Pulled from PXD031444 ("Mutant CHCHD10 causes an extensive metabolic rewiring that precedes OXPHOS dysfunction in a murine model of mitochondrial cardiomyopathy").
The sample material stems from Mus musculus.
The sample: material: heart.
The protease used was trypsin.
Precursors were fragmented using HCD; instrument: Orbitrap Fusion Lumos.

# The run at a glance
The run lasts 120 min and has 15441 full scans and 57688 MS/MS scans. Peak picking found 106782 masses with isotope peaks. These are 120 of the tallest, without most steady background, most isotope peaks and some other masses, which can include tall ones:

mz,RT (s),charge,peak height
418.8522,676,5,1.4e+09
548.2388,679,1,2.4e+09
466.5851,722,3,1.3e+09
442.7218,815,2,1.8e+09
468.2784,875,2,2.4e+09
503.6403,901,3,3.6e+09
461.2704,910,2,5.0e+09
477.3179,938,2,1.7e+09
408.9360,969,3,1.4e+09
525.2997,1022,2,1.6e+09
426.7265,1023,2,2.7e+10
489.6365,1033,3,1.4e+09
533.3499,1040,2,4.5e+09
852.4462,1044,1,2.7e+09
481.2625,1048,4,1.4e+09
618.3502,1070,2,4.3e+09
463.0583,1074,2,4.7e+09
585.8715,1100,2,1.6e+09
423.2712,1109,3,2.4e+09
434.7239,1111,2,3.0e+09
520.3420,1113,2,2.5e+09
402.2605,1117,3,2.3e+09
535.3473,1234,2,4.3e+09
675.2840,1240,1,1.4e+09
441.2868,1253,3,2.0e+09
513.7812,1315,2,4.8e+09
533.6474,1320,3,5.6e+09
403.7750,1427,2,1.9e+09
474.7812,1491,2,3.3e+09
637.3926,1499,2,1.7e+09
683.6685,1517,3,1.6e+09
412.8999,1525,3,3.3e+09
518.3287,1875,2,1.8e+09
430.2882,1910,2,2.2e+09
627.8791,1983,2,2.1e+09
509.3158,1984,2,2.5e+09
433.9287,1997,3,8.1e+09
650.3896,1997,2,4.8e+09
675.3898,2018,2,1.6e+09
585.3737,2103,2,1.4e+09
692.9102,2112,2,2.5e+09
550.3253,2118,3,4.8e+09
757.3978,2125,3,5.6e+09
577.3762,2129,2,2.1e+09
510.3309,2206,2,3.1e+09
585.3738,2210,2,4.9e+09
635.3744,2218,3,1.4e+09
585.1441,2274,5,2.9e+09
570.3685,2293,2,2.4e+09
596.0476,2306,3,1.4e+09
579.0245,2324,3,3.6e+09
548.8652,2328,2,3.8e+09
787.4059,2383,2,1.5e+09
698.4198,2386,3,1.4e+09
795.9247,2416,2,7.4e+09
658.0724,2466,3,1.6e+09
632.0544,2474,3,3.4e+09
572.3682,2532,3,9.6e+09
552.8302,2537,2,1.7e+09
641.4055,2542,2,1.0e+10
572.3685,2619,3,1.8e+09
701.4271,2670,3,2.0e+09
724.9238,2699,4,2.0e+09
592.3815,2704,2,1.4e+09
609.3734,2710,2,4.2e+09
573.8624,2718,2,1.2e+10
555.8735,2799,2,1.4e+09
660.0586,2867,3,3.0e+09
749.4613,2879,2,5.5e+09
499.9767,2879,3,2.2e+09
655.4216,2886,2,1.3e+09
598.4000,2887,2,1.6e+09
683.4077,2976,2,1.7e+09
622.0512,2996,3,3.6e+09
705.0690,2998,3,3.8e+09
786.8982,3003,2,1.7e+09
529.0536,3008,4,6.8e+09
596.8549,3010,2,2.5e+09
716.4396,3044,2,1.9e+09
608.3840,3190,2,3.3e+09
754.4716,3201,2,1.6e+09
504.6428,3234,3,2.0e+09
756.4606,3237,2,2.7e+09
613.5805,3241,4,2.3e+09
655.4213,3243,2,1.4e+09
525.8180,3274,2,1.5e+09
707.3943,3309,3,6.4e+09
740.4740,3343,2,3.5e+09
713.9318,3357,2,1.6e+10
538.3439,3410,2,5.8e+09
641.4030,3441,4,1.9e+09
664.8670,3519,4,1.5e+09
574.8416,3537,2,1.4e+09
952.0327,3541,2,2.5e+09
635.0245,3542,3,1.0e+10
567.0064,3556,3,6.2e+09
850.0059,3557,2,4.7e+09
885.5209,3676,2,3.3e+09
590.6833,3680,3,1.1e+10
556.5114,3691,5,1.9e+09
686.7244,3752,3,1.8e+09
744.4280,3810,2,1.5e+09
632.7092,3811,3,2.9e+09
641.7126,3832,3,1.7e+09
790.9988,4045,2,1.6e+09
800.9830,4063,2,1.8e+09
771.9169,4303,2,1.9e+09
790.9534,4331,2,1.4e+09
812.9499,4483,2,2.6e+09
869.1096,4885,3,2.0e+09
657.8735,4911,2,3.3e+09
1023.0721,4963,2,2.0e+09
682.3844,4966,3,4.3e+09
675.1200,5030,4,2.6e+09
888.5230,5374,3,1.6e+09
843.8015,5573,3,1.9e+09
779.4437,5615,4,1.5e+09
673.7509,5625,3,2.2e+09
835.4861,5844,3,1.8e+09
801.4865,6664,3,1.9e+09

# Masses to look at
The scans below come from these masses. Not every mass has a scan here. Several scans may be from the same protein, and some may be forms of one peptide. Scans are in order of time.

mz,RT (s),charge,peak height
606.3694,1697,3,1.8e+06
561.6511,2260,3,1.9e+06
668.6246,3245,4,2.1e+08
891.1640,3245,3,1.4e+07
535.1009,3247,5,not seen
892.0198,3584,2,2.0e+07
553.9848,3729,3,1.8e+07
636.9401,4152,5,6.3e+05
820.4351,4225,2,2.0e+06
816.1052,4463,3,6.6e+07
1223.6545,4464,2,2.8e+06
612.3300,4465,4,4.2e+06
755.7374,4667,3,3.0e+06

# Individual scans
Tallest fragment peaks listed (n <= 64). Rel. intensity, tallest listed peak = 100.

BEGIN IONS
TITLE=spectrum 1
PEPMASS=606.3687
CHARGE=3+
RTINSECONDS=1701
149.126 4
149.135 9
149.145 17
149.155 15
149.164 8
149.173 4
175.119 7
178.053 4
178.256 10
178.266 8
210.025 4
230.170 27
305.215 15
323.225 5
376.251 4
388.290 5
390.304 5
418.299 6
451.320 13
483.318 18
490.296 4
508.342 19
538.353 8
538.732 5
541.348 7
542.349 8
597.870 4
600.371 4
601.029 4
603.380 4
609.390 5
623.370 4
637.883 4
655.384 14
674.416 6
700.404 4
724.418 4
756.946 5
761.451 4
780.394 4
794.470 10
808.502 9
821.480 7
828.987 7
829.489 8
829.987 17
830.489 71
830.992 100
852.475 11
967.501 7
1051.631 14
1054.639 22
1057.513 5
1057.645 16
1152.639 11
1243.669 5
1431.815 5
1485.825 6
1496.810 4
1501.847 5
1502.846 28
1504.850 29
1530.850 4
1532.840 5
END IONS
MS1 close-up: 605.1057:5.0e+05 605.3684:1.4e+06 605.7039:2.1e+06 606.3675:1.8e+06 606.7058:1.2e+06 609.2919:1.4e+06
Proposed sequence: (+304.21)-LK(+304.21)DQTDGK(+304.21) 99%
From: Monofunctional C1-tetrahydrofolate synthase, mitochondrial (Mthfd1l, Q3V3R1)
Peak assignments: 305.215 (tag ion), 390.304 (a1), 418.299 (b1), 451.320 (y1), 483.318 (b3++), 508.342 (y2), 597.870 (b5++), 600.371 (prec-H2O+++), 623.370 (y3), 655.384 (b6++), 700.404 (y7++), 724.418 (y4), 852.475 (y5), 967.501 (y6)

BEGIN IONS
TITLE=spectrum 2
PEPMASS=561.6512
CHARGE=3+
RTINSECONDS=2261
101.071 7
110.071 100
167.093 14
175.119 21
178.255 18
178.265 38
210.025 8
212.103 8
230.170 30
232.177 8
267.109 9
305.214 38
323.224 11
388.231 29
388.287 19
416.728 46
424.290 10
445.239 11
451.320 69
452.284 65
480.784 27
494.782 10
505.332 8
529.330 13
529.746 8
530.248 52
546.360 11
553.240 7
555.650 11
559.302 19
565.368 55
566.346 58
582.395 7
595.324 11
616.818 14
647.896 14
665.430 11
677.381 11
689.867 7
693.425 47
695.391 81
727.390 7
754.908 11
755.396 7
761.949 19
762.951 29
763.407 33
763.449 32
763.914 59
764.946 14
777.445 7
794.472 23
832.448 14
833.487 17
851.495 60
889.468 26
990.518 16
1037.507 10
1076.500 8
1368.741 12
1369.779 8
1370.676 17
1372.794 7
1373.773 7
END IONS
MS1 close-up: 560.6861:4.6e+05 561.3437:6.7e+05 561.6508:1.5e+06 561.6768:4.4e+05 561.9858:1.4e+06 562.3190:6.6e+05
Proposed sequence: (+304.21)-FLQTGHEDK(+304.21) 99%
From: Starch-binding domain-containing protein 1 (Stbd1, Q8C7E7)
Peak assignments: 101.071 (imm Q), 110.071 (imm H), 267.109 (internal-HE), 305.214 (tag ion), 416.728 (y4++), 424.290 (a1), 445.239 (y5++), 451.320 (y1), 452.284 (b1), 494.782 (b6++), 555.650 (prec-H2O+++), 559.302 (b7++), 565.368 (b2), 566.346 (y2), 616.818 (b8++), 665.430 (a3), 677.381 (y3-H2O), 693.425 (b3), 695.391 (y3), 777.445 (b4-NH3), 794.472 (b4), 832.448 (y4), 833.487 (b5-H2O), 851.495 (b5), 889.468 (y5), 990.518 (y6)

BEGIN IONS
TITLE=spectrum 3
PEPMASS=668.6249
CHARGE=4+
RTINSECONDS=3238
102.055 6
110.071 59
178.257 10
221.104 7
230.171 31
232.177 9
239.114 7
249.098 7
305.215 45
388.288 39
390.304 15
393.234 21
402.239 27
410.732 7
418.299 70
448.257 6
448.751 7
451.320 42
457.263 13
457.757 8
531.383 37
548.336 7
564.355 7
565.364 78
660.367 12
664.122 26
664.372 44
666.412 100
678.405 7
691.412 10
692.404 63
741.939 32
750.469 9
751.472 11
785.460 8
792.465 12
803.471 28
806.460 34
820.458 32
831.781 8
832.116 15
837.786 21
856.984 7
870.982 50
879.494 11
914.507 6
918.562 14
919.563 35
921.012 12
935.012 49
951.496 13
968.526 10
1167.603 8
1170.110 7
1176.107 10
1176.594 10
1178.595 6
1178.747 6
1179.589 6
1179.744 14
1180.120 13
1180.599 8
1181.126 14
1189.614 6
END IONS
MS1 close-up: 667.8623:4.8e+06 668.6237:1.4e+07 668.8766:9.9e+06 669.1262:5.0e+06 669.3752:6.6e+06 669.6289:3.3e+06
Proposed sequence: (+304.21)-LIC(+57.02)EMK(+304.21)VEEQHTNK(+304.21) 99%
From: Acyl-coenzyme A thioesterase 13 (Acot13, Q9CQR4)
Peak assignments: 102.055 (imm E), 110.071 (imm H), 221.104 (internal-HT-H2O), 239.114 (internal-HT), 305.215 (tag ion), 390.304 (a1), 393.234 (y4-H2O++), 402.239 (y4++), 418.299 (b1), 451.320 (y1), 457.263 (y5-H2O++), 457.757 (y5-NH3++), 531.383 (b2), 548.336 (y2-NH3), 564.355 (internal-MK(+304.21)), 565.364 (y2), 664.122 (prec-H2O++++), 664.372 (prec-NH3++++), 666.412 (y3), 691.412 (b3), 692.404 (b6++), 741.939 (b7++), 785.460 (y4-H2O), 792.465 (a4), 803.471 (y4), 806.460 (b8++), 820.458 (b4), 870.982 (b9++), 914.507 (y5-NH3), 935.012 (b10++), 951.496 (b5), 1189.614 (y7)

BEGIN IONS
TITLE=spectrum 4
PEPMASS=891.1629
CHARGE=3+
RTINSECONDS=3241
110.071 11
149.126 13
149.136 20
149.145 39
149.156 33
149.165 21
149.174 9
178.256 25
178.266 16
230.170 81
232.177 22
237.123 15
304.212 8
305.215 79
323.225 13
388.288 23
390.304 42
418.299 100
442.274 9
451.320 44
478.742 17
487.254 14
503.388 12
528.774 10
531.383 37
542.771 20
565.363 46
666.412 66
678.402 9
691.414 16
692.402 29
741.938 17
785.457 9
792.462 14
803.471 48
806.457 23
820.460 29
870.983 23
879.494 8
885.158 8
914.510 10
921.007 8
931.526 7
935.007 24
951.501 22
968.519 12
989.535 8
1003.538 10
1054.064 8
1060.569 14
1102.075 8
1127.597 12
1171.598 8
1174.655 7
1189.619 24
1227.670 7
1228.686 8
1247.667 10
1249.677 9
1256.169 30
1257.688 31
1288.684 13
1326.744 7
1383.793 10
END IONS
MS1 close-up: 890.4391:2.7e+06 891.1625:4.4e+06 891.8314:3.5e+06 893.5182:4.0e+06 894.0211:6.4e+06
The same neutral mass as scan 3, in a different charge state and at about the same time. Recurring here: that scan's b8++, b9++, b10++, y1, y2, y3, y4 and y7.
Proposed sequence: (+304.21)-LIC(+57.02)EMK(+304.21)VEEQHTNK(+304.21) 99%
From: Acyl-coenzyme A thioesterase 13 (Acot13, Q9CQR4)
Peak assignments: 110.071 (imm H), 305.215 (tag ion), 390.304 (a1), 418.299 (b1), 451.320 (y1), 503.388 (a2), 531.383 (b2), 565.363 (y2), 666.412 (y3), 691.414 (b3), 692.402 (b6++), 741.938 (b7++), 785.457 (y4-H2O), 792.462 (a4), 803.471 (y4), 806.457 (b8++), 820.460 (b4), 870.983 (b9++), 885.158 (prec-H2O+++), 914.510 (y5-NH3), 931.526 (y5), 935.007 (b10++), 951.501 (b5), 1003.538 (b11++), 1054.064 (b12++), 1060.569 (y6), 1102.075 (b13-H2O++), 1127.597 (y13++), 1171.598 (y7-H2O), 1189.619 (y7), 1288.684 (y8), 1383.793 (b6)

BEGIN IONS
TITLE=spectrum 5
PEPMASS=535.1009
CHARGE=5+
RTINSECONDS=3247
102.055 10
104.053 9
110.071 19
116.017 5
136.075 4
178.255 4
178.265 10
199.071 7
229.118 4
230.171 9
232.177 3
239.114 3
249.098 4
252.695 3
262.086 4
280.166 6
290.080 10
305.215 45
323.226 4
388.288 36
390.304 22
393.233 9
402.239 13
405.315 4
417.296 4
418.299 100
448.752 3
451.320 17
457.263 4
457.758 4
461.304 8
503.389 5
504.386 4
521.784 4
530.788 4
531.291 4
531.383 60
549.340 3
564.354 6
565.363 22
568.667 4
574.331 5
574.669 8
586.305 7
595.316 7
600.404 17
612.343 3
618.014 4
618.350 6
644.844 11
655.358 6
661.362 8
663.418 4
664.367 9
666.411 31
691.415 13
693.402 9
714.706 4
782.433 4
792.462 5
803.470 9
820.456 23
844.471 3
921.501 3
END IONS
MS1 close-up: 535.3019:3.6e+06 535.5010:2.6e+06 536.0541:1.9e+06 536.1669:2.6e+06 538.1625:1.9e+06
Same neutral mass as scan 4, at another charge and at about the same time. Shared peaks include scan 4's b1, b2, b3, b4, y1, y2, y3 and y4.
Proposed sequence: (+304.21)-LIC(+57.02)EMK(+304.21)VEEQHTNK(+304.21) 99%
From: Acyl-coenzyme A thioesterase 13 (Acot13, Q9CQR4)
Peak assignments: 102.055 (imm E), 104.053 (imm M), 110.071 (imm H), 229.118 (internal-VE), 239.114 (internal-HT), 262.086 (internal-C(+57.02)E-CO), 290.080 (internal-C(+57.02)E), 305.215 (tag ion), 390.304 (a1), 393.233 (y4-H2O++), 402.239 (y4++), 418.299 (b1), 451.320 (y1), 457.263 (y5-H2O++), 457.758 (y5-NH3++), 503.389 (a2), 521.784 (y6-H2O++), 530.788 (y6++), 531.291 (y6++ 13C), 531.383 (b2), 564.354 (internal-MK(+304.21)), 565.363 (y2), 574.331 (y9+++), 574.669 (y9+++ 13C), 586.305 (y7-H2O++), 595.316 (y7++), 618.014 (y10+++), 618.350 (y10+++ 13C), 644.844 (y8++), 663.418 (a3), 666.411 (y3), 691.415 (b3), 792.462 (a4), 803.470 (y4), 820.456 (b4)

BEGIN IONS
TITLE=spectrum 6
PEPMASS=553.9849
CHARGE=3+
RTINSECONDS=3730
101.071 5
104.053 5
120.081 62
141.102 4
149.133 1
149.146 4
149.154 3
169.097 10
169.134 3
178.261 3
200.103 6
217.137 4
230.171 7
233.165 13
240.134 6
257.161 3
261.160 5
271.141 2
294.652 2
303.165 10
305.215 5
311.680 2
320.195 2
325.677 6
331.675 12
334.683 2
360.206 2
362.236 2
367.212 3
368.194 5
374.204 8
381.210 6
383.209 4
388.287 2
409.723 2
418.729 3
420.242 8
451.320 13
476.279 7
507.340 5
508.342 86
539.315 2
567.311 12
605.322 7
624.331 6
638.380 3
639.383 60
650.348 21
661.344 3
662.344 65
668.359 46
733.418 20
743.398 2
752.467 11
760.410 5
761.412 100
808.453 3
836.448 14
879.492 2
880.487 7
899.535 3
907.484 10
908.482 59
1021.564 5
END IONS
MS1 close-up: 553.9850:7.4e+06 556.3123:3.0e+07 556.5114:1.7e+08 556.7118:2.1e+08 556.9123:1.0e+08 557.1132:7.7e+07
Proposed sequence: (+304.21)-GNEGVFIMGK(+304.21) 99%
From: Beta-sarcoglycan (Sgcb, P82349)
Peak assignments: 104.053 (imm M), 120.081 (imm F), 233.165 (internal-FI-CO), 261.160 (internal-FI), 305.215 (tag ion), 311.680 (y3-NH3++), 320.195 (y3++), 362.236 (b1), 451.320 (y1), 476.279 (b2), 508.342 (y2), 605.322 (b3), 639.383 (y3), 662.344 (b4), 733.418 (a5), 743.398 (b5-H2O), 752.467 (y4), 761.412 (b5), 880.487 (a6), 899.535 (y5), 908.482 (b6), 1021.564 (b7)

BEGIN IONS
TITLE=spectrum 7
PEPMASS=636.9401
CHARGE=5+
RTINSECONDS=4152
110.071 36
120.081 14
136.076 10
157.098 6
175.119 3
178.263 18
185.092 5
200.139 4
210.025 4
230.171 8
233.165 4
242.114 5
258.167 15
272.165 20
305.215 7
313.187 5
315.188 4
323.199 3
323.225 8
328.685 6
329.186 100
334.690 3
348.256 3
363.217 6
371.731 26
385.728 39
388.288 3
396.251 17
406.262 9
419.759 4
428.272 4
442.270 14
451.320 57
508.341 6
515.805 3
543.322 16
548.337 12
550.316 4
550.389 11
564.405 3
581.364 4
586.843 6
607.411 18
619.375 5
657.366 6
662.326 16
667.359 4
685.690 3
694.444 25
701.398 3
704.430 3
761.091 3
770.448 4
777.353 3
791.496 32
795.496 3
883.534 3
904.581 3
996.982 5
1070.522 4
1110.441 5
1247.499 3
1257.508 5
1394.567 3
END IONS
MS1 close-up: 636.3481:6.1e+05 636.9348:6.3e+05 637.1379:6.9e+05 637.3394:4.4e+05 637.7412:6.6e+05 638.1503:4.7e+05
Proposed sequence: (+304.21)-THNILFSTDYETHEFHLPSGVK(+304.21) 99%
From: Beta-sarcoglycan (Sgcb, P82349)
Peak assignments: 110.071 (imm H), 120.081 (imm F), 136.076 (imm Y), 157.098 (internal-GV), 185.092 (internal-PS), 242.114 (internal-PSG), 272.165 (b2++), 305.215 (tag ion), 329.186 (b3++), 385.728 (b4++), 396.251 (y5++), 406.262 (b1), 442.270 (b5++), 451.320 (y1), 515.805 (b6++), 543.322 (b2), 550.316 (b7-H2O++), 550.389 (y2), 607.411 (y3), 657.366 (b3), 667.359 (b9++), 694.444 (y4), 770.448 (b4), 791.496 (y5), 883.534 (b5), 904.581 (y6), 996.982 (b14++), 1070.522 (b15++)

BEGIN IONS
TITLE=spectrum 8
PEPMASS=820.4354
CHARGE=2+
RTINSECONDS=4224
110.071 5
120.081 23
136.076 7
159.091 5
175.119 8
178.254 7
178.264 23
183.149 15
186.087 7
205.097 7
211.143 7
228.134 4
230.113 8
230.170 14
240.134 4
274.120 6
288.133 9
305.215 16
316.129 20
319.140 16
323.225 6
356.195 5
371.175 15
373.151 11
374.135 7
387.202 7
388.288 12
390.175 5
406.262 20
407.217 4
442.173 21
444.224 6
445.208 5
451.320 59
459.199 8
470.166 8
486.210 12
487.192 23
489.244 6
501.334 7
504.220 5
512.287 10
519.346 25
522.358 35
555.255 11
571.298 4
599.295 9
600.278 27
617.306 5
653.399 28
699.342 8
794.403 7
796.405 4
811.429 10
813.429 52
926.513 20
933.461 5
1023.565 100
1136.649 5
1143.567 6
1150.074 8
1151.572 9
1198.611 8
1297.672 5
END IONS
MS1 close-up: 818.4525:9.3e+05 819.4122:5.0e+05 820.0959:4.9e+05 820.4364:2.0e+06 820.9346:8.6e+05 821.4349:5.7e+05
Proposed sequence: QGFGNLPIC(+57.02)MAK(+304.21) 99%
From: Monofunctional C1-tetrahydrofolate synthase, mitochondrial (Mthfd1l, Q3V3R1) (or a close relative)
Peak assignments: 120.081 (imm F), 183.149 (internal-LP-CO), 186.087 (b2), 205.097 (internal-GF), 211.143 (internal-LP), 228.134 (internal-NL), 274.120 (internal-IC(+57.02)), 305.215 (tag ion), 316.129 (b3-NH3), 319.140 (internal-FGN), 371.175 (internal-PIC(+57.02)), 373.151 (b4-NH3), 390.175 (b4), 451.320 (y1), 486.210 (b5-H2O), 487.192 (b5-NH3), 504.220 (b5), 512.287 (y6++), 522.358 (y2), 599.295 (b6-H2O), 600.278 (b6-NH3), 617.306 (b6), 653.399 (y3), 796.405 (y4-NH3), 811.429 (prec-H2O++), 813.429 (y4), 926.513 (y5), 1023.565 (y6), 1136.649 (y7)

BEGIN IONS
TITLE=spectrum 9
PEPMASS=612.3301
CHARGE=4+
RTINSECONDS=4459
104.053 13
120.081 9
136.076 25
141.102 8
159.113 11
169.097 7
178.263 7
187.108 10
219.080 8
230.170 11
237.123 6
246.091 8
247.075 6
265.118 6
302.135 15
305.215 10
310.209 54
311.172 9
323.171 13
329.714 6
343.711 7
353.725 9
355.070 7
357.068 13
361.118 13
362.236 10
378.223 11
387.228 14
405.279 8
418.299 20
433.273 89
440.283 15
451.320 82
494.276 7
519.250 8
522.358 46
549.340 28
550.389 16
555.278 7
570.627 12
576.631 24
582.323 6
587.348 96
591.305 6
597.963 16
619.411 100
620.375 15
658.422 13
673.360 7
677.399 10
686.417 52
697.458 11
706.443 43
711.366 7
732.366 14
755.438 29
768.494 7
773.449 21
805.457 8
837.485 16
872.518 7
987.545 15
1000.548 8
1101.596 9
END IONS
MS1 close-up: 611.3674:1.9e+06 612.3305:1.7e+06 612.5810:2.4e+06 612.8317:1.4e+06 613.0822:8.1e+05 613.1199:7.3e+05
Proposed sequence: (+304.21)-GAPGVSVDMNITYMSPAK(+304.21) 99%
From: Acyl-coenzyme A thioesterase 13 (Acot13, Q9CQR4)
Peak assignments: 104.053 (imm M), 136.076 (imm Y), 141.102 (internal-AP-CO), 159.113 (internal-VS-CO), 169.097 (internal-AP), 187.108 (internal-VS), 219.080 (internal-MS), 237.123 (internal-TY-CO), 246.091 (internal-MN), 247.075 (internal-DM), 265.118 (internal-TY), 302.135 (internal-SVD), 305.215 (tag ion), 310.209 (y3++), 353.725 (y4++), 361.118 (internal-DMN), 362.236 (b1), 405.279 (a2), 433.273 (b2), 451.320 (y1), 522.358 (y2), 555.278 (internal-PGVSVD), 587.348 (b4), 619.411 (y3), 658.422 (a5), 686.417 (b5), 706.443 (y4), 755.438 (b6-H2O), 773.449 (b6), 837.485 (y5), 872.518 (b7), 987.545 (b8), 1000.548 (y6), 1101.596 (y7)

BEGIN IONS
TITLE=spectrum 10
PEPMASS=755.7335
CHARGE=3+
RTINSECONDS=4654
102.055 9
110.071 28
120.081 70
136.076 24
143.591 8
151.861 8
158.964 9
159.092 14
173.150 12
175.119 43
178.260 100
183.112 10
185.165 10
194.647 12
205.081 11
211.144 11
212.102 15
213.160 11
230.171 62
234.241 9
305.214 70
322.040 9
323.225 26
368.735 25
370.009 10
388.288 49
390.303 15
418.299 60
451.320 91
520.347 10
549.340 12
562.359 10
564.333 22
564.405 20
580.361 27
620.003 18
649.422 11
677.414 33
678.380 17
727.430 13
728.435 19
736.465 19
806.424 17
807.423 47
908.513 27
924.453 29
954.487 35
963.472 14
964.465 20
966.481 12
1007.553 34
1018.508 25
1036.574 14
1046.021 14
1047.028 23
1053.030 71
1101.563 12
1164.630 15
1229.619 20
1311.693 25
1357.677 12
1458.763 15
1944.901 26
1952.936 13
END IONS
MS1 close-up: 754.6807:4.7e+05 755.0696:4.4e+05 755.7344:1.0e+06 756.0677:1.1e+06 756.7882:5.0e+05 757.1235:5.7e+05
Proposed sequence: (+304.21)-IMEEFFQQGDK(+304.21)ER 99%
From: Phosphodiesterase (Pde4b, B1AWC9)
Peak assignments: 102.055 (imm E), 120.081 (imm F), 175.119 (y1), 305.214 (tag ion), 368.735 (y3++), 390.303 (a1), 418.299 (b1), 549.340 (b2), 678.380 (b3), 736.465 (y3), 807.423 (b4), 908.513 (y5), 924.453 (y12++), 954.487 (b5), 1036.574 (y6), 1101.563 (b6), 1164.630 (y7), 1229.619 (b7), 1311.693 (y8), 1357.677 (b8), 1458.763 (y9)

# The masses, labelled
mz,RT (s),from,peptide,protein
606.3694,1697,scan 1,(+304.21)-LK(+304.21)DQTDGK(+304.21),Mthfd1l
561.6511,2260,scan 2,(+304.21)-FLQTGHEDK(+304.21),Stbd1
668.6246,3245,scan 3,(+304.21)-LIC(+57.02)EMK(+304.21)VEEQHTNK(+304.21),Acot13
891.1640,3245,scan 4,(+304.21)-LIC(+57.02)EMK(+304.21)VEEQHTNK(+304.21),Acot13
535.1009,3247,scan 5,(+304.21)-LIC(+57.02)EMK(+304.21)VEEQHTNK(+304.21),Acot13
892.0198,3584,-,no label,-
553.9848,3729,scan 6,(+304.21)-GNEGVFIMGK(+304.21),Sgcb
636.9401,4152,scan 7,(+304.21)-THNILFSTDYETHEFHLPSGVK(+304.21),Sgcb
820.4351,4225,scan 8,QGFGNLPIC(+57.02)MAK(+304.21),Mthfd1l (or a close relative)
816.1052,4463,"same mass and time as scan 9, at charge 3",(+304.21)-GAPGVSVDMNITYMSPAK(+304.21),Acot13
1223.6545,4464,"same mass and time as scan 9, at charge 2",(+304.21)-GAPGVSVDMNITYMSPAK(+304.21),Acot13
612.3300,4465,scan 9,(+304.21)-GAPGVSVDMNITYMSPAK(+304.21),Acot13
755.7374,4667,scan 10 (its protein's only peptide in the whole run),(+304.21)-IMEEFFQQGDK(+304.21)ER,Pde4b (rests on one peptide)

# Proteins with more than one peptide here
- Scans 1 and 8: 2 peptides of Monofunctional C1-tetrahydrofolate synthase, mitochondrial (Mthfd1l, Q3V3R1). These scans cover residues 405-412 and 897-908 of its 977 residues. 1 of the peptides could also come from a close relative.
- Scans 3, 4, 5 and 9: 2 peptides of Acyl-coenzyme A thioesterase 13 (Acot13, Q9CQR4). These scans cover residues 38-51 and 78-95 of its 140 residues.
- Scans 6 and 7: 2 peptides of Beta-sarcoglycan (Sgcb, P82349). These scans cover residues 177-198 and 230-239 of its 320 residues.